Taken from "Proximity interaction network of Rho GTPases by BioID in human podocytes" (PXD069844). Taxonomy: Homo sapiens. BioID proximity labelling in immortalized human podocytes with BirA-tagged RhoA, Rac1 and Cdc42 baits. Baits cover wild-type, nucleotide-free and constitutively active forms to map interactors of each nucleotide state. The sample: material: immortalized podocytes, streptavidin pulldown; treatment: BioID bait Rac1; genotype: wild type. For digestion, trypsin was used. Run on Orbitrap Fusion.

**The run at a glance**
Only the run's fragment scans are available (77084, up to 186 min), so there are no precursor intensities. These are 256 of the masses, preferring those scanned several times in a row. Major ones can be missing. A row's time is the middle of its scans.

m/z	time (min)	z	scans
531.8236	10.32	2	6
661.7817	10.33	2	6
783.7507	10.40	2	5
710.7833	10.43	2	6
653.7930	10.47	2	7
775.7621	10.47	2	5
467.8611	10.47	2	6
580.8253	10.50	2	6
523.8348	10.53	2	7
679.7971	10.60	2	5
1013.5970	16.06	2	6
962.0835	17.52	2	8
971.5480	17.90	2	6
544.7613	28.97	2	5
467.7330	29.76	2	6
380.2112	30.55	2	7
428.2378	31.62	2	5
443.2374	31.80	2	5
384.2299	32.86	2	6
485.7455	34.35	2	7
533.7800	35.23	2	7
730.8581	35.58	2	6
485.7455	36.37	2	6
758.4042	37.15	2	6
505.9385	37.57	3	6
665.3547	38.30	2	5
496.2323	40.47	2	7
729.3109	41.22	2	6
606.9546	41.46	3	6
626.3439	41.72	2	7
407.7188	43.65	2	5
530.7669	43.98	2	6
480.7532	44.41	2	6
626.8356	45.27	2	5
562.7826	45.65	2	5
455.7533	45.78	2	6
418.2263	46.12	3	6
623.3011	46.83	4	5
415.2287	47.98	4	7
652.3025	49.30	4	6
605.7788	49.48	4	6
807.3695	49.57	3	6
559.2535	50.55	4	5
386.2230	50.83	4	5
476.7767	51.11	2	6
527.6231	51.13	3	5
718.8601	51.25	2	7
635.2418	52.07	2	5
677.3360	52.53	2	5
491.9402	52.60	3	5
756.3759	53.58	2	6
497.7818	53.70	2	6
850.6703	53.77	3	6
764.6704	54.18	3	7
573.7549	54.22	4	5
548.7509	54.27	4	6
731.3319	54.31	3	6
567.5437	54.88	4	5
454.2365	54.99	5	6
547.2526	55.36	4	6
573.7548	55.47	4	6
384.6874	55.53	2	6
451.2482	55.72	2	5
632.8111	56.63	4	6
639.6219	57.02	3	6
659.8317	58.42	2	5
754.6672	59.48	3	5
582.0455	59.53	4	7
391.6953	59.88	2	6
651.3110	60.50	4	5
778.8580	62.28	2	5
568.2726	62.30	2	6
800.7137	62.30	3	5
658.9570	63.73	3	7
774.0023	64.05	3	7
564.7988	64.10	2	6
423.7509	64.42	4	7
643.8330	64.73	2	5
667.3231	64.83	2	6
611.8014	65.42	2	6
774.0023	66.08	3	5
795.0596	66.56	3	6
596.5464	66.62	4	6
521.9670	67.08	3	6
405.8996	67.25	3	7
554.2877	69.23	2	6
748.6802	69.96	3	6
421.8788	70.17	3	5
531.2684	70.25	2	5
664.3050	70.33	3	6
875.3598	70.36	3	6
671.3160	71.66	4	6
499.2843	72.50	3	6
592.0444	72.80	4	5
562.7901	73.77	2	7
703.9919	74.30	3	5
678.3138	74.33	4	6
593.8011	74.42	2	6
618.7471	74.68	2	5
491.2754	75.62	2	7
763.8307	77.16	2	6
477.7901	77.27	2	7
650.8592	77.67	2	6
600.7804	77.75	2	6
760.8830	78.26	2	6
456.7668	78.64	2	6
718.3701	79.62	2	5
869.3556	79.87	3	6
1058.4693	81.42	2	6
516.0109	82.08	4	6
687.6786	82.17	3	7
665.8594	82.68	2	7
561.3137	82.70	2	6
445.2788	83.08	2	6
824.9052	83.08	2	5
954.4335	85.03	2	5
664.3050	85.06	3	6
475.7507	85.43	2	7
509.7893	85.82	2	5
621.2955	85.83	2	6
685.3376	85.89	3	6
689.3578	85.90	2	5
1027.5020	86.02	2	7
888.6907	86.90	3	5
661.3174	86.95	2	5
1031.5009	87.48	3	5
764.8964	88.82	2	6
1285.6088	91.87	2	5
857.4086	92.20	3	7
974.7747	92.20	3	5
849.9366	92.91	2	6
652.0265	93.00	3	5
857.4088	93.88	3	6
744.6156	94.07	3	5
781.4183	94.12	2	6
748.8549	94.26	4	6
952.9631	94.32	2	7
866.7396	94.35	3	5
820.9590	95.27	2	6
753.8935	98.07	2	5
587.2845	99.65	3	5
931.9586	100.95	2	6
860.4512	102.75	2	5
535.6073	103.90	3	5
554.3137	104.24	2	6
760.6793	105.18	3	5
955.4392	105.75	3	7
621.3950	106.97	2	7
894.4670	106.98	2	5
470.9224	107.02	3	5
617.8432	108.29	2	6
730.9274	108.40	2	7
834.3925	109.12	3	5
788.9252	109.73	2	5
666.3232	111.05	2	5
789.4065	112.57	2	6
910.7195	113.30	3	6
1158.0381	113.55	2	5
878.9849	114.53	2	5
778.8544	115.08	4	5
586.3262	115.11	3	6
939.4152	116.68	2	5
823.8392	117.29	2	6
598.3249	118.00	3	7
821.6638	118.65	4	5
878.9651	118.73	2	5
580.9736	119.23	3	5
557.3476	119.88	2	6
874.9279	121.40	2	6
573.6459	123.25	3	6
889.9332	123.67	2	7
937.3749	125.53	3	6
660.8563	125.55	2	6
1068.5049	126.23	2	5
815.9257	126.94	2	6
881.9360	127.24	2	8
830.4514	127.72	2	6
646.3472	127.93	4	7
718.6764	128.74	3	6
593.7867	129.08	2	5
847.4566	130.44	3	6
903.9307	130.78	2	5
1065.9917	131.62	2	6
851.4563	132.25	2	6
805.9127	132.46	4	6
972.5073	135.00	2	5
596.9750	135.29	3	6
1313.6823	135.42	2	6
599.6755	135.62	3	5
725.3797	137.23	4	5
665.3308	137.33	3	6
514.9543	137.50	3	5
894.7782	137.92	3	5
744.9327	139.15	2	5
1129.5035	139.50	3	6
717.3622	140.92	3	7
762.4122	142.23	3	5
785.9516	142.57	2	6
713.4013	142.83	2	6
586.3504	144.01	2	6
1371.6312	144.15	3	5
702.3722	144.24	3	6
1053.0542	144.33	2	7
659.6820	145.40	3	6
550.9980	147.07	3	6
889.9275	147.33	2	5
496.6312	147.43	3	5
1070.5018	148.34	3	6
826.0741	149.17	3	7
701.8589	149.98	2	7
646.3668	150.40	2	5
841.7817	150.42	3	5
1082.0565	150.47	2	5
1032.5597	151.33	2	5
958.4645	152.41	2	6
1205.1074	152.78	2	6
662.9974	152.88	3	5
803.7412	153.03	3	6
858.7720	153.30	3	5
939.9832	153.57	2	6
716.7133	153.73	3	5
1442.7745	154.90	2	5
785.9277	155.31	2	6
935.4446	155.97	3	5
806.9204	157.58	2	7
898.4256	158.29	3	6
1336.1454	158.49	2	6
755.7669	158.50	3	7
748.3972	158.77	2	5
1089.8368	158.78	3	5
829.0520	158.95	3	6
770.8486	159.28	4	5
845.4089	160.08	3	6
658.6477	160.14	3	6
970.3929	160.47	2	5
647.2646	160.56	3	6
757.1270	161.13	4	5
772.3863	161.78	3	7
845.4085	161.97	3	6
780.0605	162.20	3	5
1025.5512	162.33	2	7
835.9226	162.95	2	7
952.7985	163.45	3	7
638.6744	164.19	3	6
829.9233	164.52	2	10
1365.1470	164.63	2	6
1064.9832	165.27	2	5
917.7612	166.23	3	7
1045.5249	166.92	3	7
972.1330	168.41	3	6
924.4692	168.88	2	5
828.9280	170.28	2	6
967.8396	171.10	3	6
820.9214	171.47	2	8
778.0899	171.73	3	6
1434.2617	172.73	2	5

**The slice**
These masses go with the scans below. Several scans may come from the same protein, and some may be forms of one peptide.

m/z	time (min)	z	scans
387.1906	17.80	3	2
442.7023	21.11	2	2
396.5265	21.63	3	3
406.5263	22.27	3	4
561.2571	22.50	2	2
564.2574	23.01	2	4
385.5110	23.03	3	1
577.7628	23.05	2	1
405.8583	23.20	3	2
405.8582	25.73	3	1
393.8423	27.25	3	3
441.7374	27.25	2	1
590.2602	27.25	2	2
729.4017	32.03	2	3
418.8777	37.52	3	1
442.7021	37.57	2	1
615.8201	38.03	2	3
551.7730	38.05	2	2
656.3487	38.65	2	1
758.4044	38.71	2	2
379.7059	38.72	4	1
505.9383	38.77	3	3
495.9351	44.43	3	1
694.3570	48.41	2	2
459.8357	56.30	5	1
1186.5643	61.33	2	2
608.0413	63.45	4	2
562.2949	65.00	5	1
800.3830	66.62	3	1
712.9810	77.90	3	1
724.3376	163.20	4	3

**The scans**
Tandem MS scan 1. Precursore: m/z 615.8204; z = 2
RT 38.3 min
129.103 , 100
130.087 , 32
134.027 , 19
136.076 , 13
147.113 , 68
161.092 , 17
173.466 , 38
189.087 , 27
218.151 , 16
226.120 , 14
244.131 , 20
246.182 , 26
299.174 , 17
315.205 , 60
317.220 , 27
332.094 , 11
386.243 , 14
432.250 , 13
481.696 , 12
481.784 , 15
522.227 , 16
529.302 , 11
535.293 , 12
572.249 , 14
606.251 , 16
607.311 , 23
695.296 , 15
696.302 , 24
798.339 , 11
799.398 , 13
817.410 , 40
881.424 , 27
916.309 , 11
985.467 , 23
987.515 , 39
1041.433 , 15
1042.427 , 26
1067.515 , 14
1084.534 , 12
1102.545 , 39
Fragment ions: 147.11 y1, 246.18 y2, 432.25 y4, 817.41 y7, 987.52 y9, 1102.55 y10, 244.13 b2, 799.40 b7, 985.47 b9, 1084.53 b10, 129.10 y1-18, 130.09 y1-17, 226.12 b2-18, 1067.52 b10-17, 607.31 precursor-17^2+
Possible peptides:
1. KDAVEQQGEVK (99%)

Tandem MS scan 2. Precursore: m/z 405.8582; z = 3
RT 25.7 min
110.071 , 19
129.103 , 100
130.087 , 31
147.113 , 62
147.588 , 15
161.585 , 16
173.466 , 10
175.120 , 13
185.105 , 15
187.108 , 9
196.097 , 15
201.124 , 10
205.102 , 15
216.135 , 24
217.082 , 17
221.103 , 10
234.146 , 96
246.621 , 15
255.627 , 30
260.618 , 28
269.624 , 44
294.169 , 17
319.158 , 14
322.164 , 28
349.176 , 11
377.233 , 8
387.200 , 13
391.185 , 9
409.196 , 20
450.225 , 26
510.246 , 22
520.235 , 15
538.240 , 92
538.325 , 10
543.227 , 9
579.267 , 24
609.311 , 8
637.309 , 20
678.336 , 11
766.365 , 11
Fragment ions: 147.11 y1, 234.15 y2, 349.18 y3, 450.23 y4, 579.27 y5, 678.34 y6, 185.11 b1, 322.16 b2, 161.59 b2^2+, 409.20 b3, 205.10 b3^2+, 538.24 b4, 269.62 b4^2+, 637.31 b5, 319.16 b5^2+, 129.10 y1-18, 130.09 y1-17, 216.14 y2-18, 391.19 b3-18, 196.10 b3-18^2+, 260.62 b4-18^2+, 294.17 a2, 510.25 a4, 609.31 a5, 217.08 SE internal, 110.07 immonium H
Possible peptides:
1. (fo)-RHSEVETDSK (90%)

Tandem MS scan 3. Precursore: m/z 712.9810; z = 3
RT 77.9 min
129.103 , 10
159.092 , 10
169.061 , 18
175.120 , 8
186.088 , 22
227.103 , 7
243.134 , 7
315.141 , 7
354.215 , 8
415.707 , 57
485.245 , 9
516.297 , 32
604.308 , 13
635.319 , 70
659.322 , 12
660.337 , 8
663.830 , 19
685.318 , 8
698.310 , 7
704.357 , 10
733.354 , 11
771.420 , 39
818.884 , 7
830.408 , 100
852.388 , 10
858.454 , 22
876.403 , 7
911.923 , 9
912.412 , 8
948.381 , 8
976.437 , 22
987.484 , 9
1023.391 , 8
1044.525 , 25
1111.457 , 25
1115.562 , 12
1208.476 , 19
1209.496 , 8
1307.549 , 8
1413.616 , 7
Fragment ions: 604.31 y7, 733.35 y8, 830.41 y9, 415.71 y9^2+, 818.88 y17^2+, 876.40 y18^2+, 911.92 y19^2+, 976.44 y20^2+, 186.09 b2, 1208.48 b12, 1307.55 b13, 129.10 y1-18, 169.06 b2-17, 227.10 PE internal
Possible peptides:
1. GQEADLEAGGEEVPEANGSAGK + a sodium ion in place of a proton (+21.982 Da) (site open) (40%)
2. anything else (60%)

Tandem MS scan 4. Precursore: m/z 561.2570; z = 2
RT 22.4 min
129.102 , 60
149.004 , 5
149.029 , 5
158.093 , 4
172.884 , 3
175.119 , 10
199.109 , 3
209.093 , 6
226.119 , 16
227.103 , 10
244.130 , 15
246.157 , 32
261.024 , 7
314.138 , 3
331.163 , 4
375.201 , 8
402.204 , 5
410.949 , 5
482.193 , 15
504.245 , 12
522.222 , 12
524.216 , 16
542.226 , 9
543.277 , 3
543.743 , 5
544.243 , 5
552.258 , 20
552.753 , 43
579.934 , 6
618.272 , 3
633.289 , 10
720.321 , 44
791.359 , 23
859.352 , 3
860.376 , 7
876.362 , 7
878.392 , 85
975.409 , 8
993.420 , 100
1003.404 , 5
Fragment ions: 175.12 y1, 246.16 y2, 375.20 y3, 504.25 y4, 633.29 y5, 720.32 y6, 791.36 y7, 878.39 y8, 993.42 y9, 244.13 b2, 331.16 b3, 402.20 b4, 618.27 b6, 876.36 b8, 158.09 y1-17, 860.38 y8-18, 975.41 y9-18, 226.12 b2-18, 227.10 b2-17, 314.14 b3-17, 552.26 precursor-18^2+, 552.75 precursor-17^2+
Possible peptides:
1. KDSASEEEAR (99%)

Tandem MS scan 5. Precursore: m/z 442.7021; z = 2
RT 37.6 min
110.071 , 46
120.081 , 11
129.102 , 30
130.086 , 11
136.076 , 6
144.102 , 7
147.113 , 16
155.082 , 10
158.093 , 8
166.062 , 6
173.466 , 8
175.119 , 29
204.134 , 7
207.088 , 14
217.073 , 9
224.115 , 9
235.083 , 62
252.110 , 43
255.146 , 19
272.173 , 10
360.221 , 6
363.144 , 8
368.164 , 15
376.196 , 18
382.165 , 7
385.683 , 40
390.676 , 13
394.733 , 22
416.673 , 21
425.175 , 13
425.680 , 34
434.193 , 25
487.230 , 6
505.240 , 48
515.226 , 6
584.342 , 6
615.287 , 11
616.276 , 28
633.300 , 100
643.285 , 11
Fragment ions: 175.12 y1, 376.20 y3, 505.24 y4, 633.30 y5, 385.68 y6^2+, 252.11 b2, 158.09 y1-17, 487.23 y4-18, 615.29 y5-18, 616.28 y5-17, 235.08 b2-17, 363.14 b3-17, 224.12 a2, 434.19 precursor-17^2+, 110.07 immonium H
Possible peptides:
1. NHQENSR (99%)

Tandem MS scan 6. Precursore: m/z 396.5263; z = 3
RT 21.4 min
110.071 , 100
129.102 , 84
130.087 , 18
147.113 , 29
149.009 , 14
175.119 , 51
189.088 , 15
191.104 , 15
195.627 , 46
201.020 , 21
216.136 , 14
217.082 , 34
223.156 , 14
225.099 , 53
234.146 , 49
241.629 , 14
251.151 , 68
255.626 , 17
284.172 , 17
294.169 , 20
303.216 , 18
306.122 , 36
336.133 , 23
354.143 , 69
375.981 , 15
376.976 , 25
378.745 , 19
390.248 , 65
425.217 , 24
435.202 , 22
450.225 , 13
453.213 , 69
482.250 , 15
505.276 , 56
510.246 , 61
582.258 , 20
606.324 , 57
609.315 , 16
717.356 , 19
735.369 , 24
Fragment ions: nothing assigned
Possible peptides: no confident match

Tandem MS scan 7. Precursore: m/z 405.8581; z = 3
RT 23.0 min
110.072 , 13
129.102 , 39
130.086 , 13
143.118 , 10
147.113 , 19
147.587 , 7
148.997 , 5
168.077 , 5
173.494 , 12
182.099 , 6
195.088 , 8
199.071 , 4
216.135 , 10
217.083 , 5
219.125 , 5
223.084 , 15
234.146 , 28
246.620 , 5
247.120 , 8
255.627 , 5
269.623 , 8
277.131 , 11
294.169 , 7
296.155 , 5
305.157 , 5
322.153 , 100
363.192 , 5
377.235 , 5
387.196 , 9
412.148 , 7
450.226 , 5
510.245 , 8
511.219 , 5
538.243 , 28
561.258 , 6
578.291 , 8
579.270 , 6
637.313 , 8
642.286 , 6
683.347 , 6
Same precursor as scan 2, but 3 min earlier. A modification may sit on another residue here, which would move the fragments between the two sites. Recurring here: that scan's b4, b4^2+, b5, y1, y2, y4 and y5.
Fragment ions: 147.11 y1, 234.15 y2, 450.23 y4, 579.27 y5, 294.17 b2, 147.59 b2^2+, 538.24 b4, 269.62 b4^2+, 637.31 b5, 129.10 y1-18, 130.09 y1-17, 216.14 y2-18, 561.26 y5-18, 510.25 a4, 110.07 immonium H
Possible peptides:
1. RHS(fo)EVETDSK (60%)
2. (fo)-RHSEVETDSK (20%)
3. anything else (20%)

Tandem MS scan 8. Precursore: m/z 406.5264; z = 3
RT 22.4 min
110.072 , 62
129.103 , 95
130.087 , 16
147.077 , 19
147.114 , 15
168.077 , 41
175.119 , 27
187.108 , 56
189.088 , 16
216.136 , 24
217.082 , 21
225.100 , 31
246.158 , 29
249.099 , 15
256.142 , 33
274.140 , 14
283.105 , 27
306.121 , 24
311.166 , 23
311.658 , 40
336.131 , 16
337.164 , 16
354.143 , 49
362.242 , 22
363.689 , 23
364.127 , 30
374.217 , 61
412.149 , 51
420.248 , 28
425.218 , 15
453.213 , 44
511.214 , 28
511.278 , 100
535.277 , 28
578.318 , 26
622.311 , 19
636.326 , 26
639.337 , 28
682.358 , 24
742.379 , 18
Fragment ions: 147.11 y1, 420.25 y3, 535.28 y4, 636.33 y5, 225.10 b2, 354.14 b3, 453.21 b4, 129.10 y1-18, 130.09 y1-17, 336.13 b3-18, 425.22 a4, 110.07 immonium H
Possible peptides:
1. HSEVETDSK(cm)K (70%)
2. anything else (30%)

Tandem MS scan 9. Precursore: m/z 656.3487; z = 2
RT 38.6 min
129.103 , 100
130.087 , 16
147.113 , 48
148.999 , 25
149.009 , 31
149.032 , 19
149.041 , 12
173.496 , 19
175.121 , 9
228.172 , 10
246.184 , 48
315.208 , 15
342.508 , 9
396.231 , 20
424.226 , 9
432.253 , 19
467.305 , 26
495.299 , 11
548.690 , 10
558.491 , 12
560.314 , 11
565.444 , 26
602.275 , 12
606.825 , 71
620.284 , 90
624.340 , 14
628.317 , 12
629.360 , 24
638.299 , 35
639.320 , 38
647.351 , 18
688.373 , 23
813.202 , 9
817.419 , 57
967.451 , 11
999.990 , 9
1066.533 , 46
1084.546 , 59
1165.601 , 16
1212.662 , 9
Compared with scan 1, the neutral mass is about 81.06 Da heavier. The peaks in common include that scan's y1, y2, y4 and y7. Moved by the same mass: that scan's b9 to 1066.53 (b10 here), b10 to 1165.60 (b11 here).
Fragment ions: 147.11 y1, 246.18 y2, 432.25 y4, 560.31 y5, 688.37 y6, 817.42 y7, 1084.55 y10, 606.83 y11^2+, 228.17 b2, 396.23 b4, 495.30 b5, 624.34 b6, 1066.53 b10, 1165.60 b11, 129.10 y1-18, 130.09 y1-17, 467.31 a5, 647.35 precursor-18^2+
Possible peptides:
1. VKD(-h2o)AVEQQGEVK (90%)

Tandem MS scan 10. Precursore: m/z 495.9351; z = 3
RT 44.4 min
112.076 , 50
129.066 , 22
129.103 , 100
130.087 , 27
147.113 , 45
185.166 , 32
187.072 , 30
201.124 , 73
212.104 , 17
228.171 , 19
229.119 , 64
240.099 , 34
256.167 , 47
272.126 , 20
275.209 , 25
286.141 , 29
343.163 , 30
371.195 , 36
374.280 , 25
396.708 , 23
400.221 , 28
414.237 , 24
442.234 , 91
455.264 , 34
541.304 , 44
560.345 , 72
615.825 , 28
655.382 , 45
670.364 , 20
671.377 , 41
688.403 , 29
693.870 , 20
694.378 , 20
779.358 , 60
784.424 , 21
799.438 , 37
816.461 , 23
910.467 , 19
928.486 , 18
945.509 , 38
Fragment ions: 147.11 y1, 275.21 y2, 374.28 y3, 560.35 y5, 688.40 y6, 816.46 y7, 945.51 y8, 615.83 y11^2+, 256.17 b2, 371.20 b3, 442.23 b4, 541.30 b5, 129.10 y1-18, 130.09 y1-17, 671.38 y6-17, 799.44 y7-17, 400.22 y7-17^2+, 928.49 y8-17, 228.17 a2, 414.24 a4, 187.07 DA internal, 201.12 VE-28 internal, 229.12 VE internal, 286.14 DAV internal
Possible peptides:
1. (fo)-VKDAVEQQGEVKK (90%)

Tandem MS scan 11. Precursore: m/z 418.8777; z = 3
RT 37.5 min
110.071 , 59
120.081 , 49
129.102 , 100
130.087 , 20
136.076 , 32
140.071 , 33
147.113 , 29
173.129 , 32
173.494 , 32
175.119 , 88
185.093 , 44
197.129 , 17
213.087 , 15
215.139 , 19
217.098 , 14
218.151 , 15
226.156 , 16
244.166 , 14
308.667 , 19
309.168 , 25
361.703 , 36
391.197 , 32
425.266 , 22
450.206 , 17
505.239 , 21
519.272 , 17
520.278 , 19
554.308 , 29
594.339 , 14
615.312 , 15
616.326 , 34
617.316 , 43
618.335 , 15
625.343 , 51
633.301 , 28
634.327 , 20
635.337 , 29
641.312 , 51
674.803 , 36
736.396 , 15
Compared with scan 5, this peptide measures about 370.22 Da heavier. Shared peaks include that scan's y1, y4 and y5.
Fragment ions: 175.12 y1, 505.24 y4, 633.30 y5, 110.07 immonium H
Possible peptides:
1. KLENHQENSR (70%)
2. anything else (30%)

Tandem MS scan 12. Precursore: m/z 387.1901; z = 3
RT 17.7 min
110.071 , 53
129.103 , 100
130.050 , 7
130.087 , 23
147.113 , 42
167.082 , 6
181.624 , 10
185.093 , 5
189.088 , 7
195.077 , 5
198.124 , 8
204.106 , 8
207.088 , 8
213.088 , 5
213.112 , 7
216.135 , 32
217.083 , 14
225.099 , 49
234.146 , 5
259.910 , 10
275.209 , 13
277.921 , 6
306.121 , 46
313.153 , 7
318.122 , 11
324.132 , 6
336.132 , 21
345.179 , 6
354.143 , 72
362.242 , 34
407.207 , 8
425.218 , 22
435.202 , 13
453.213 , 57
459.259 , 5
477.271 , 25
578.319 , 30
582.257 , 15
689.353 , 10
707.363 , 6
Fragment ions: 147.11 y1, 275.21 y2, 362.24 y3, 181.62 y3^2+, 477.27 y4, 578.32 y5, 707.36 y6, 225.10 b2, 354.14 b3, 453.21 b4, 582.26 b5, 129.10 y1-18, 130.09 y1-17, 459.26 y4-18, 689.35 y6-18, 345.18 y6-18^2+, 207.09 b2-18, 336.13 b3-18, 435.20 b4-18, 425.22 a4, 189.09 SE-28 internal, 198.12 SK-18 internal, 216.14 SK internal, 217.08 SE internal, 110.07 immonium H
Possible peptides:
1. HSEVETDSKK (99%)

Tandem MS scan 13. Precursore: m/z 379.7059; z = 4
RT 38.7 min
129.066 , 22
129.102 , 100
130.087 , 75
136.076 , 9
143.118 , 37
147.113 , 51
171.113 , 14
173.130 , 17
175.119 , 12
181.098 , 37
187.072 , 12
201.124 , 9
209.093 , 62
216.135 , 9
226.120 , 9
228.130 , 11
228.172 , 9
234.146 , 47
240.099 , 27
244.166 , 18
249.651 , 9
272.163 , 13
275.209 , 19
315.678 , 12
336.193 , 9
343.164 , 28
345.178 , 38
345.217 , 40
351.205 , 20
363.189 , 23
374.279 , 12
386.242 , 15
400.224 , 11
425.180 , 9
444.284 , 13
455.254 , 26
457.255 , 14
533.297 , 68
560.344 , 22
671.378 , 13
Fragment ions: 147.11 y1, 275.21 y2, 374.28 y3, 560.34 y5, 129.10 y1-18, 130.09 y1-17, 272.16 y5-17^2+, 671.38 y6-17, 336.19 y6-17^2+, 400.22 y7-17^2+
Possible peptides:
1. VK(cm)DAVEQQGEVKK (25%)
2. anything else (75%)

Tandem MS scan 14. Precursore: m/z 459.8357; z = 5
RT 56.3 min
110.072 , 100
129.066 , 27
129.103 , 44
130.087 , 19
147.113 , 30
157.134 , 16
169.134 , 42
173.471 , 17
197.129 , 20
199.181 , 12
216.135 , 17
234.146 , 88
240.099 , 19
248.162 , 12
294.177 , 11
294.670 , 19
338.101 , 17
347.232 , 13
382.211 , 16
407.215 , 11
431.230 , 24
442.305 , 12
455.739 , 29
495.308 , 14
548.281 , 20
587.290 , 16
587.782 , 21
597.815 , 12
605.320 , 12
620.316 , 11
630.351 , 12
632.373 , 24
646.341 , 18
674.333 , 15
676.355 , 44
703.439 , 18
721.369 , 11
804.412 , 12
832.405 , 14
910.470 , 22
Fragment ions: 147.11 y1, 248.16 y2, 605.32 y5, 676.36 y6, 407.22 y7^2+, 910.47 y8, 455.74 y8^2+, 548.28 y10^2+, 597.82 y11^2+, 646.34 y12^2+, 431.23 y12^3+, 129.10 y1-18, 130.09 y1-17, 240.10 b2-18, 169.13 PV-28 internal, 197.13 PV internal, 382.21 PVAN internal, 495.31 QRPL internal, 110.07 immonium H
Possible peptides:
1. EQDQRPLHPVANPHAEIS(fo)TK (35%)
2. anything else (65%)

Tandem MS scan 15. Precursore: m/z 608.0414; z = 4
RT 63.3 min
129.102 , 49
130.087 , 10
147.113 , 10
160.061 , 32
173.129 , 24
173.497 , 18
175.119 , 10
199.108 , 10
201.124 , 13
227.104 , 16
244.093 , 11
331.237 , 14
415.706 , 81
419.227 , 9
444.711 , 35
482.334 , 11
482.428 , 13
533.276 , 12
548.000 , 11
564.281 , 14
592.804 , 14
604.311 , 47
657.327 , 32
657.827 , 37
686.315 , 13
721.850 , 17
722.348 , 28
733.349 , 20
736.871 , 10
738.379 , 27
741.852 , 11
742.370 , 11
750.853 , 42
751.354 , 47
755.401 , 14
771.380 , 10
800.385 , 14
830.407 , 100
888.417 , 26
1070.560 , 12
Fragment ions: nothing assigned
Possible peptides: not identified

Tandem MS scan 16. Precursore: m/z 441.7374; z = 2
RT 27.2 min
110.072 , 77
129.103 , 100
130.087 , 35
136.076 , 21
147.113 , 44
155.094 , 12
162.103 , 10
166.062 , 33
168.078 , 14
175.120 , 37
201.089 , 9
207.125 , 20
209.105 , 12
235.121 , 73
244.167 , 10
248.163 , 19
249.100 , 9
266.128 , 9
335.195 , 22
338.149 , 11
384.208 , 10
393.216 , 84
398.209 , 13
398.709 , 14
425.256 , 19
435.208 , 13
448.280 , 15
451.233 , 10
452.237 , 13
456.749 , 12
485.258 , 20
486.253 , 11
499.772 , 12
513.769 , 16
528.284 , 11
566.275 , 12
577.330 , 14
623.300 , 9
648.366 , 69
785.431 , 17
Fragment ions: 147.11 y1, 248.16 y2, 335.20 y3, 448.28 y4, 577.33 y5, 648.37 y6, 785.43 y7, 393.22 y7^2+, 235.12 b2, 435.21 b4, 129.10 y1-18, 130.09 y1-17, 384.21 y7-18^2+, 207.13 a2, 201.09 AE internal, 209.11 HA internal, 338.15 HAE internal, 451.23 HAEI internal, 110.07 immonium H
Possible peptides:
1. PHAEISTK (99%)

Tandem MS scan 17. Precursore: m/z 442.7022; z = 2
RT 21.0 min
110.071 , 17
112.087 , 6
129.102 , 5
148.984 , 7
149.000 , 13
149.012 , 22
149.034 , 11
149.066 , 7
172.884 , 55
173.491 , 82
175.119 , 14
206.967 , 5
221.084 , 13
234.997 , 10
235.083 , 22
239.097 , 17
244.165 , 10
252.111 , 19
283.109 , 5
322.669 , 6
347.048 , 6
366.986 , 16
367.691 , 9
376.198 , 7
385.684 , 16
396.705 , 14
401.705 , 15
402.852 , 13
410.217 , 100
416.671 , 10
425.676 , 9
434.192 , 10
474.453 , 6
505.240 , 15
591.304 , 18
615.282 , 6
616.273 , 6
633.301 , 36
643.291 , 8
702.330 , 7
The same precursor as scan 5, but 17 min earlier. The peaks in common include scan 5's b2, y1, y3, y4, y5 and y6^2+.
Fragment ions: 175.12 y1, 376.20 y3, 505.24 y4, 633.30 y5, 385.68 y6^2+, 252.11 b2, 616.27 y5-17, 235.08 b2-17, 434.19 precursor-17^2+, 110.07 immonium H, 112.09 immonium R-17
Possible peptides:
1. NHQENSR (99%)

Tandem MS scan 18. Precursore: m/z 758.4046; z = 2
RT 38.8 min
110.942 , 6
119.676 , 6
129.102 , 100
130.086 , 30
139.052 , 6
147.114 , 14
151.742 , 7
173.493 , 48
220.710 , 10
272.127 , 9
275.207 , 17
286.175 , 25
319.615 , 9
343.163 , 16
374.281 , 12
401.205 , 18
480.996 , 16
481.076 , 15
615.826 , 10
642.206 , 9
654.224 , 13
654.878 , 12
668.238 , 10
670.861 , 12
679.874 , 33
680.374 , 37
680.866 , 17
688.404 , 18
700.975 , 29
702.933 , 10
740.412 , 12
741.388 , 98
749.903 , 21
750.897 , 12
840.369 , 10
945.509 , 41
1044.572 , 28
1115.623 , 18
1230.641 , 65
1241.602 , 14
Against scan 10, this peptide measures about 30.01 Da heavier. Recurring here: scan 10's y1, y2, y3, y6, y8 and y11^2+. Shifted by that mass: scan 10's b2 to 286.18, b3 to 401.21.
Fragment ions: 147.11 y1, 275.21 y2, 374.28 y3, 688.40 y6, 945.51 y8, 1044.57 y9, 1115.62 y10, 1230.64 y11, 615.83 y11^2+, 286.18 b2, 401.21 b3, 1241.60 b11, 129.10 y1-18, 130.09 y1-17, 749.90 precursor-17^2+
Possible peptides:
1. VK(cm)DAVEQQGEVKK (55%)
2. anything else (45%)

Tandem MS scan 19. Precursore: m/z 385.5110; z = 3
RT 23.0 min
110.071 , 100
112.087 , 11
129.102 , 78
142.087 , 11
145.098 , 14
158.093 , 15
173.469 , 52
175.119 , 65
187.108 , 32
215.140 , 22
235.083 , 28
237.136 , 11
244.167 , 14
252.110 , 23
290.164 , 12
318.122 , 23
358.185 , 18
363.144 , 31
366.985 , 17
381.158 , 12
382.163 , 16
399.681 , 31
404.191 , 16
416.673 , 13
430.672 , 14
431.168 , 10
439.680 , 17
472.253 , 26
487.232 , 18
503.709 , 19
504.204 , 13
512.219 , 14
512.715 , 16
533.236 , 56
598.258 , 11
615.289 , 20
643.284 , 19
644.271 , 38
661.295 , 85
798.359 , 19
Fragment ions: 175.12 y1, 404.19 y3, 533.24 y4, 661.30 y5, 798.36 y6, 399.68 y6^2+, 158.09 y1-17, 643.28 y5-18, 644.27 y5-17, 512.22 y8-18^2+, 512.72 y8-17^2+, 215.14 a2, 252.11 NH internal, 363.14 ENH-18 internal, 381.16 ENH internal, 110.07 immonium H, 112.09 immonium R-17
Possible peptides:
1. LENHQENS(fo)R (90%)

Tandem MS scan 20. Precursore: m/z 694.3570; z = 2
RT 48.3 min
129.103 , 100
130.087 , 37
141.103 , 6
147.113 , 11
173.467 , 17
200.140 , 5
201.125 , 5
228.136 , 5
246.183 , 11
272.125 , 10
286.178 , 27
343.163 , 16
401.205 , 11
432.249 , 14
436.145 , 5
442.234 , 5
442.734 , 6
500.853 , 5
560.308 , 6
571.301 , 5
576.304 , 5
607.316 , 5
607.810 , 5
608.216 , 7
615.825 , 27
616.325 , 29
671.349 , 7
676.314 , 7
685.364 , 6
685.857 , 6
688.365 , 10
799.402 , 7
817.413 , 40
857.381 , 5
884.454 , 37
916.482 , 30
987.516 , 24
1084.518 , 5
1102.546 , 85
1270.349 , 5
Fragment ions: 147.11 y1, 246.18 y2, 432.25 y4, 560.31 y5, 688.37 y6, 817.41 y7, 916.48 y8, 987.52 y9, 1102.55 y10, 286.18 b2, 401.21 b3, 129.10 y1-18, 130.09 y1-17, 671.35 y6-17, 799.40 y7-18, 685.36 precursor-18^2+
Possible peptides:
1. VK(cm)DAVEQQGEVK (50%)
2. anything else (50%)

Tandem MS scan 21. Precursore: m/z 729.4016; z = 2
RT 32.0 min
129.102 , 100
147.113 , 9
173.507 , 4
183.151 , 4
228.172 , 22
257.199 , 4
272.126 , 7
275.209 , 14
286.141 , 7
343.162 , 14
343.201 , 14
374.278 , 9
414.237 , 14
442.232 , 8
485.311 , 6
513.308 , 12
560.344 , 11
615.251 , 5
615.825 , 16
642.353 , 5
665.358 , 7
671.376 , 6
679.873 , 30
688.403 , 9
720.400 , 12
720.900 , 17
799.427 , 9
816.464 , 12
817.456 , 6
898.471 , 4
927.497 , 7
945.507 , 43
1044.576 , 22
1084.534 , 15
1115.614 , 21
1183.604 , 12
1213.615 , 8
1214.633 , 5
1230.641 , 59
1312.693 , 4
Relative to scan 10, the neutral mass is about 27.99 Da lighter. Recurring here: scan 10's y1, y2, y3, y5, y6, y7, y8 and y11^2+. Shifted by that mass: scan 10's b2 to 228.17, b3 to 343.20, b4 to 414.24, b5 to 513.31.
Fragment ions: 147.11 y1, 275.21 y2, 374.28 y3, 560.34 y5, 688.40 y6, 816.46 y7, 945.51 y8, 1044.58 y9, 1115.61 y10, 1230.64 y11, 615.83 y11^2+, 679.87 y12^2+, 228.17 b2, 343.20 b3, 414.24 b4, 513.31 b5, 642.35 b6, 898.47 b8, 1084.53 b10, 1183.60 b11, 129.10 y1-18, 257.20 y2-18, 485.31 y4-18, 671.38 y6-17, 799.43 y7-17, 927.50 y8-18, 1213.62 y11-17, 720.40 precursor-18^2+, 720.90 precursor-17^2+, 286.14 DAV internal
Possible peptides:
1. VKDAVEQQGEVKK (99%)

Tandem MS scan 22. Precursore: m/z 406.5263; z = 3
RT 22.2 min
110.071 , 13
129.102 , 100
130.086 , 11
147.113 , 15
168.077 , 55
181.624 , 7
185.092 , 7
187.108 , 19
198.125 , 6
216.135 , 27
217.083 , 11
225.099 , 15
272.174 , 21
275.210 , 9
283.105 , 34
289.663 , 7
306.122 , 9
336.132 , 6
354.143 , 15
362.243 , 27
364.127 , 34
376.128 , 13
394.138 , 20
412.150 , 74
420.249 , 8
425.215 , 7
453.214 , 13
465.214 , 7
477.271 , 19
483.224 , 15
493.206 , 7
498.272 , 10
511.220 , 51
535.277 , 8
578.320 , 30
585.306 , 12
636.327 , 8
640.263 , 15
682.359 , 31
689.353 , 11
Fragment ions: nothing assigned
Possible peptides: not identified

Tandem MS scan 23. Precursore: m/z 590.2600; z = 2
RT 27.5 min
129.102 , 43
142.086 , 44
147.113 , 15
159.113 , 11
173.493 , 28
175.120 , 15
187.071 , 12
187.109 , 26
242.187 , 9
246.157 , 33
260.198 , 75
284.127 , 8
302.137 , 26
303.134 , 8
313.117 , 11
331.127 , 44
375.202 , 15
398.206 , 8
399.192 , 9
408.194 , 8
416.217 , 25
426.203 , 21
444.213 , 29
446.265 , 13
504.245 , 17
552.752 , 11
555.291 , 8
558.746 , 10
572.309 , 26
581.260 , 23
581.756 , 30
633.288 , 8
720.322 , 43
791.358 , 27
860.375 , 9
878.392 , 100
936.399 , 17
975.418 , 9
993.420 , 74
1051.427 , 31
Relative to scan 4, the neutral mass is about 58.01 Da heavier. The peaks in common include that scan's y2, y3, y4, y5, y6, y7, y8 and y9. Shifted by that mass: that scan's b2 to 302.14.
Fragment ions: 175.12 y1, 246.16 y2, 375.20 y3, 504.25 y4, 633.29 y5, 720.32 y6, 791.36 y7, 878.39 y8, 993.42 y9, 302.14 b2, 860.38 y8-18, 284.13 b2-18, 159.11 a1, 581.26 precursor-18^2+, 581.76 precursor-17^2+
Possible peptides:
1. K(cm)DSASEEEAR (75%)
2. anything else (25%)

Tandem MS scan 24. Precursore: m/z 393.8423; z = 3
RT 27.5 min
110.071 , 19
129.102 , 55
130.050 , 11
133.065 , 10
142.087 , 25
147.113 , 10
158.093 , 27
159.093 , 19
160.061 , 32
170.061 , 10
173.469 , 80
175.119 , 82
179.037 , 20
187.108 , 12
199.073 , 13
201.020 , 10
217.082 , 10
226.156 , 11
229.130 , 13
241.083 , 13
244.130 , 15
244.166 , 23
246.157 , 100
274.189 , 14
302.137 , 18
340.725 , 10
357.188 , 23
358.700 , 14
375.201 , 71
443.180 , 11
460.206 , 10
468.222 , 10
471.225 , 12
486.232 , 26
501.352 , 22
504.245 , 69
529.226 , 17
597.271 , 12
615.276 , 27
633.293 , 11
Against scan 4, the neutral mass is about 58.01 Da heavier. Recurring here: scan 4's y1, y2, y3, y4 and y5. Moved by the same mass: that scan's b2 to 302.14, b4 to 460.21.
Fragment ions: 175.12 y1, 246.16 y2, 375.20 y3, 504.25 y4, 633.29 y5, 302.14 b2, 460.21 b4, 158.09 y1-17, 229.13 y2-17, 357.19 y3-18, 486.23 y4-18, 615.28 y5-18, 443.18 b4-17, 529.23 b5-18, 199.07 SE-18 internal, 217.08 SE internal
Possible peptides:
1. K(cm)DSASEEEAR (70%)
2. anything else (30%)

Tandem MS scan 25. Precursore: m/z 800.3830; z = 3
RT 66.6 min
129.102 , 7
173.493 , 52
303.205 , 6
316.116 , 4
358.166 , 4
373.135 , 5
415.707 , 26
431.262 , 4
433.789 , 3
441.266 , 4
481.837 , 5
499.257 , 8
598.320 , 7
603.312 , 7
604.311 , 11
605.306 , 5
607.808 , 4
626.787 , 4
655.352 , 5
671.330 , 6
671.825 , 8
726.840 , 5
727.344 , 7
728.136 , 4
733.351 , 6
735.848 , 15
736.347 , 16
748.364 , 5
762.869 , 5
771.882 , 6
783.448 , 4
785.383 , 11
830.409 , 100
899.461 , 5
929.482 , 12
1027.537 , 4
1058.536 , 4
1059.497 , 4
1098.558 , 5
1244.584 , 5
Fragment ions: 604.31 y7, 733.35 y8, 830.41 y9, 415.71 y9^2+, 929.48 y10, 1058.54 y11, 1244.58 y13, 748.36 y23^3+, 785.38 b7, 1027.54 b9, 1098.56 b10, 671.33 b13^2+, 735.85 b14^2+, 726.84 b14-18^2+, 727.34 b14-17^2+, 129.10 a1, 316.12 EAD internal, 358.17 DLE internal, 736.35 b14^2+ M+1
Possible peptides:
1. (fo)-KKGQEADLEAGGEEVPEANGSAGK (35%)
2. anything else (65%)

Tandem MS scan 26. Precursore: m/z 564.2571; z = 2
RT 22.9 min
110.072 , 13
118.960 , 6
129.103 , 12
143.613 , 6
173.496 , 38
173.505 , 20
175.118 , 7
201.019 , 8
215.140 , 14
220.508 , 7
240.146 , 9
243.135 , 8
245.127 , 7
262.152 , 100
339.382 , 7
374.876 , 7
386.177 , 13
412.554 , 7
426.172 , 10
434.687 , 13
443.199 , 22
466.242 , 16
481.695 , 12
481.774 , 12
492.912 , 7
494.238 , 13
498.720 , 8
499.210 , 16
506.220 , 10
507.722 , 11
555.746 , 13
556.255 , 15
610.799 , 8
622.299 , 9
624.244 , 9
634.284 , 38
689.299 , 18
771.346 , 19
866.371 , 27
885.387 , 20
Relative to scan 19, the neutral mass is about 27.01 Da lighter. The peaks in common include scan 19's y1. Shifted by that mass, divided by the ion's charge: scan 19's y4 to 506.22, y5 to 634.28, y6 to 771.35, y6^2+ to 386.18.
Fragment ions: 175.12 y1, 262.15 y2, 506.22 y4, 634.28 y5, 771.35 y6, 386.18 y6^2+, 885.39 y7, 443.20 y7^2+, 507.72 y8^2+, 243.14 b2, 494.24 b4, 622.30 b5, 866.37 b7, 245.13 y2-17, 434.69 y7-17^2+, 498.72 y8-18^2+, 499.21 y8-17^2+, 215.14 a2, 466.24 a4, 555.75 precursor-17^2+, 110.07 immonium H
Possible peptides:
1. LENHQEN(deam)SR (99%)

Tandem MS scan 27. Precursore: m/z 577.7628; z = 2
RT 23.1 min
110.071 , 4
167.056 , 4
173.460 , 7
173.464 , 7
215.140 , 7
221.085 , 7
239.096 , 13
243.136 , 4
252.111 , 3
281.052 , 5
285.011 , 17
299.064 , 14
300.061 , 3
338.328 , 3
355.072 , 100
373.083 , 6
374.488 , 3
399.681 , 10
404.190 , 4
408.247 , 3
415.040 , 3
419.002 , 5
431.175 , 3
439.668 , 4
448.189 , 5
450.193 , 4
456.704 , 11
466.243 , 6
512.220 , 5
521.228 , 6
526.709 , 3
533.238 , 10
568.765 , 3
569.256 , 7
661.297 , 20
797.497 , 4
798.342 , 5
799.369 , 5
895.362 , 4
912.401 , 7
Same neutral mass as scan 19, at another charge and at about the same time. Shared peaks include that scan's y3, y4, y5, y6 and y6^2+.
Fragment ions: 404.19 y3, 533.24 y4, 661.30 y5, 798.34 y6, 399.68 y6^2+, 912.40 y7, 456.70 y7^2+, 521.23 y8^2+, 243.14 b2, 895.36 y7-17, 448.19 y7-17^2+, 512.22 y8-18^2+, 215.14 a2, 568.77 precursor-18^2+, 569.26 precursor-17^2+, 110.07 immonium H
Possible peptides:
1. LENHQENS(fo)R (85%)
2. anything else (15%)

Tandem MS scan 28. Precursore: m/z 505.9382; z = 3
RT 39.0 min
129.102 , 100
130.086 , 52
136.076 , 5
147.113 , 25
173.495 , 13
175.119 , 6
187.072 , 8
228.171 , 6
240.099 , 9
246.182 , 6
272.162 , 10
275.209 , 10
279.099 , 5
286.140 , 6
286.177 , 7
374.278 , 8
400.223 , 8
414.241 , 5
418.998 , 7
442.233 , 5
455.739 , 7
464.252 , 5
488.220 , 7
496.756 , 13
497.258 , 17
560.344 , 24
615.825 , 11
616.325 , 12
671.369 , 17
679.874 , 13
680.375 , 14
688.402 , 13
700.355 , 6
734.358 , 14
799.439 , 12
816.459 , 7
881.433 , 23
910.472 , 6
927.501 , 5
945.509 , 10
Relative to scan 21, the neutral mass is about 58.00 Da heavier. Recurring here: scan 21's y1, y2, y3, y5, y6, y7, y8 and y11^2+. Shifted by that mass: that scan's b2 to 286.18, b6 to 700.36.
Fragment ions: 147.11 y1, 275.21 y2, 374.28 y3, 560.34 y5, 688.40 y6, 816.46 y7, 945.51 y8, 615.83 y11^2+, 286.18 b2, 700.36 b6, 129.10 y1-18, 130.09 y1-17, 272.16 y5-17^2+, 671.37 y6-17, 799.44 y7-17, 400.22 y7-17^2+, 927.50 y8-18, 464.25 y8-18^2+, 187.07 DA internal, 228.17 VK internal, 286.14 DAV internal, 616.33 y11^2+ M+1
Possible peptides:
1. VK(cm)DAVEQQGEVKK (65%)
2. anything else (35%)

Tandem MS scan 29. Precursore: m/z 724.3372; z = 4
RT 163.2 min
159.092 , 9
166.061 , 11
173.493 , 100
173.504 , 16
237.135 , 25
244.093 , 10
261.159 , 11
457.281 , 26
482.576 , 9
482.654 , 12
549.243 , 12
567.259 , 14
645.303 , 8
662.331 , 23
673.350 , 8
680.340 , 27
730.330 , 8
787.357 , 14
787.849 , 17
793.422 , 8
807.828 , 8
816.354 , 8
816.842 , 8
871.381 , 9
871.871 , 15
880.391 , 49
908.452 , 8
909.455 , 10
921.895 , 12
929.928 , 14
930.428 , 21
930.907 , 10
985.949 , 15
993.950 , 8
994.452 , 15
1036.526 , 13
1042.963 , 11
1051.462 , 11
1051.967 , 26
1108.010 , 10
Fragment ions: 261.16 y2, 457.28 y4, 673.35 y6, 730.33 y13^2+, 787.36 y14^2+, 880.39 y15^2+, 929.93 y16^2+, 993.95 y17^2+, 1051.46 y18^2+, 1108.01 y19^2+, 237.14 b2, 567.26 b5, 680.34 b6, 793.42 b7, 908.45 b8, 1036.53 b9, 871.38 y15-18^2+, 871.87 y15-17^2+, 1042.96 y18-17^2+, 549.24 b5-18, 662.33 b6-18, 244.09 NE internal, 159.09 immonium W, 930.43 y16^2+ M+1, 994.45 y17^2+ M+1, 1051.97 y18^2+ M+1
Possible peptides:
1. VHNESILDQVWNIFSEASNSEPVNK plus a calcium ion in place of two protons (+37.947 Da), site not determined (90%)

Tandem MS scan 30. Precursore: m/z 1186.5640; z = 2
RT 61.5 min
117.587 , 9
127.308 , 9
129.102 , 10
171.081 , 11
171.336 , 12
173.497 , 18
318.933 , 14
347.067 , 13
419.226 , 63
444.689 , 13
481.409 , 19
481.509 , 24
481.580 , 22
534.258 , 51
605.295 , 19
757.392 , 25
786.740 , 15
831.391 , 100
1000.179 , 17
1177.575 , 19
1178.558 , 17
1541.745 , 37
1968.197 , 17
Fragment ions: 419.23 y5, 534.26 y6, 605.30 y7, 831.39 y9, 757.39 b7, 1541.75 b15, 129.10 y1-18, 1177.58 precursor-18^2+
Possible peptides:
1. KKGQEADLEAGGEEVPEAN(deam)GSAGK (60%)
2. anything else (40%)

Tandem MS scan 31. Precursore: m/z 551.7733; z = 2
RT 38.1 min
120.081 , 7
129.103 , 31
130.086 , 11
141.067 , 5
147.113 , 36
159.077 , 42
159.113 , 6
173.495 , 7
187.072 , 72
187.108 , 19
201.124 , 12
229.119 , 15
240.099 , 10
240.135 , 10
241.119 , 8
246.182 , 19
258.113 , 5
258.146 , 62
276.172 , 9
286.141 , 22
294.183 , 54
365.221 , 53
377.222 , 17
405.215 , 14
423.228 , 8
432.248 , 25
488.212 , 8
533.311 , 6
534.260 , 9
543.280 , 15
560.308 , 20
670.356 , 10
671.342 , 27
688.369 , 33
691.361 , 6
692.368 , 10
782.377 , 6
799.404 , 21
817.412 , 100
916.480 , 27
Compared with scan 1, the neutral mass is about 128.09 Da lighter. The peaks in common include scan 1's y1, y2, y4 and y7.
Fragment ions: 147.11 y1, 246.18 y2, 432.25 y4, 560.31 y5, 688.37 y6, 817.41 y7, 916.48 y8, 187.07 b2, 286.14 b3, 129.10 y1-18, 130.09 y1-17, 543.28 y5-17, 670.36 y6-18, 671.34 y6-17, 799.40 y7-18, 159.08 a2, 258.15 a3, 201.12 VE-28 internal, 229.12 VE internal
Possible peptides:
1. DAVEQQGEVK (99%)

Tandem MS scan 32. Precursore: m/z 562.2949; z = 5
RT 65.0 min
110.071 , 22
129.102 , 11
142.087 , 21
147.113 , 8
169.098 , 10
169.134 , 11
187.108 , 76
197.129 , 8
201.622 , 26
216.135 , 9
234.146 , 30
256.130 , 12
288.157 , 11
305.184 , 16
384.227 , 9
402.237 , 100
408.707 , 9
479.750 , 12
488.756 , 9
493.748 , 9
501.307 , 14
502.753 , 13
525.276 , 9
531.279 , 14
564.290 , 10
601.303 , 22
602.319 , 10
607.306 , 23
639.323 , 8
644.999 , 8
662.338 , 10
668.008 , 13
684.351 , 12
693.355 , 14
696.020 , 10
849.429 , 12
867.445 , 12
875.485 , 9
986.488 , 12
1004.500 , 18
Fragment ions: 147.11 y1, 234.15 y2, 305.18 y3, 402.24 y4, 201.62 y4^2+, 501.31 y5, 875.49 y8, 867.45 b7, 1004.50 b8, 502.75 b8^2+, 693.36 b12^2+, 564.29 b15^3+, 607.31 b16^3+, 645.00 b17^3+, 129.10 y1-18, 216.14 y2-18, 288.16 y3-17, 384.23 y4-18, 849.43 b7-18, 986.49 b8-18, 493.75 b8-18^2+, 684.35 b12-18^2+, 169.10 PA internal, 169.13 PV-28 internal, 197.13 PV internal, 256.13 PAS internal, 110.07 immonium H
Possible peptides:
1. EQDQRPLHPVANPHAEISTK(cm)VPASK (35%)
2. anything else (65%)

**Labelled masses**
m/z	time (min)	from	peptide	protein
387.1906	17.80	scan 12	HSEVETDSKK	LYAR
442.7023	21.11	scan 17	NHQENSR	LYAR
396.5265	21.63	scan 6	unknown	-
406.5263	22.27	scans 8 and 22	HSEVETDSK(cm)K (uncertain)	LYAR, if the peptide is right
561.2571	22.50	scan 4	KDSASEEEAR	LYAR
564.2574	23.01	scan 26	LENHQEN(deam)SR	LYAR
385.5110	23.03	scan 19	LENHQENS(fo)R	LYAR
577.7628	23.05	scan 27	LENHQENS(fo)R	LYAR
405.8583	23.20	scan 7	RHS(fo)EVETDSK (uncertain)	LYAR, if the peptide is right
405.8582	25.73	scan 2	(fo)-RHSEVETDSK	LYAR
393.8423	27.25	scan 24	K(cm)DSASEEEAR (uncertain)	LYAR, if the peptide is right
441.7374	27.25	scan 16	PHAEISTK	LYAR
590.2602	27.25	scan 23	K(cm)DSASEEEAR (uncertain)	LYAR, if the peptide is right
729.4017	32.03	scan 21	VKDAVEQQGEVKK	LYAR
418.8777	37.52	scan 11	KLENHQENSR (uncertain)	LYAR, if the peptide is right
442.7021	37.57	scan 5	NHQENSR	LYAR
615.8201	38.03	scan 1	KDAVEQQGEVK	LYAR
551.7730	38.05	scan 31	DAVEQQGEVK	LYAR
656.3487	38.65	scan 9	VKD(-h2o)AVEQQGEVK	LYAR
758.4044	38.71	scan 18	VK(cm)DAVEQQGEVKK (uncertain)	LYAR, if the peptide is right
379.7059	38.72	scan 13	VK(cm)DAVEQQGEVKK (only a guess)	LYAR, if the peptide is right
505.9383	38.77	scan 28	VK(cm)DAVEQQGEVKK (uncertain)	LYAR, if the peptide is right
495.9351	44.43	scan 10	(fo)-VKDAVEQQGEVKK	LYAR
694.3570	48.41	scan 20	VK(cm)DAVEQQGEVK (only a guess)	LYAR, if the peptide is right
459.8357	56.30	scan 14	EQDQRPLHPVANPHAEIS(fo)TK (only a guess)	LYAR, if the peptide is right
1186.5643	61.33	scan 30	KKGQEADLEAGGEEVPEAN(deam)GSAGK (uncertain)	LYAR, if the peptide is right
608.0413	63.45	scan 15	unknown	-
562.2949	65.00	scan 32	EQDQRPLHPVANPHAEISTK(cm)VPASK (only a guess)	LYAR, if the peptide is right
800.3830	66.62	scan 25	(fo)-KKGQEADLEAGGEEVPEANGSAGK (only a guess)	LYAR, if the peptide is right
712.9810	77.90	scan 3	GQEADLEAGGEEVPEANGSAGK, carrying a sodium ion in place of a proton (+21.982 Da) at an undetermined site (only a guess)	LYAR, if the peptide is right
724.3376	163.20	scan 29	VHNESILDQVWNIFSEASNSEPVNK with a calcium ion in place of two protons (+37.947 Da) (unlocalised)	LYAR

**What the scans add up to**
- Scans 1, 2, 4, 5, 9, 10, 12, 16, 17, 19, 21, 26, 27, 29 and 31: 11 peptides of Cell growth-regulating nucleolar protein (LYAR, Q9NX58). These scans cover residues 124-148, 161-168, 174-186, 208-216, 256-265 and 274-284 of its 379 residues. Scans 3, 7, 8, 11, 13, 14, 18, 20, 23, 24, 25, 28, 30 and 32 may belong here too.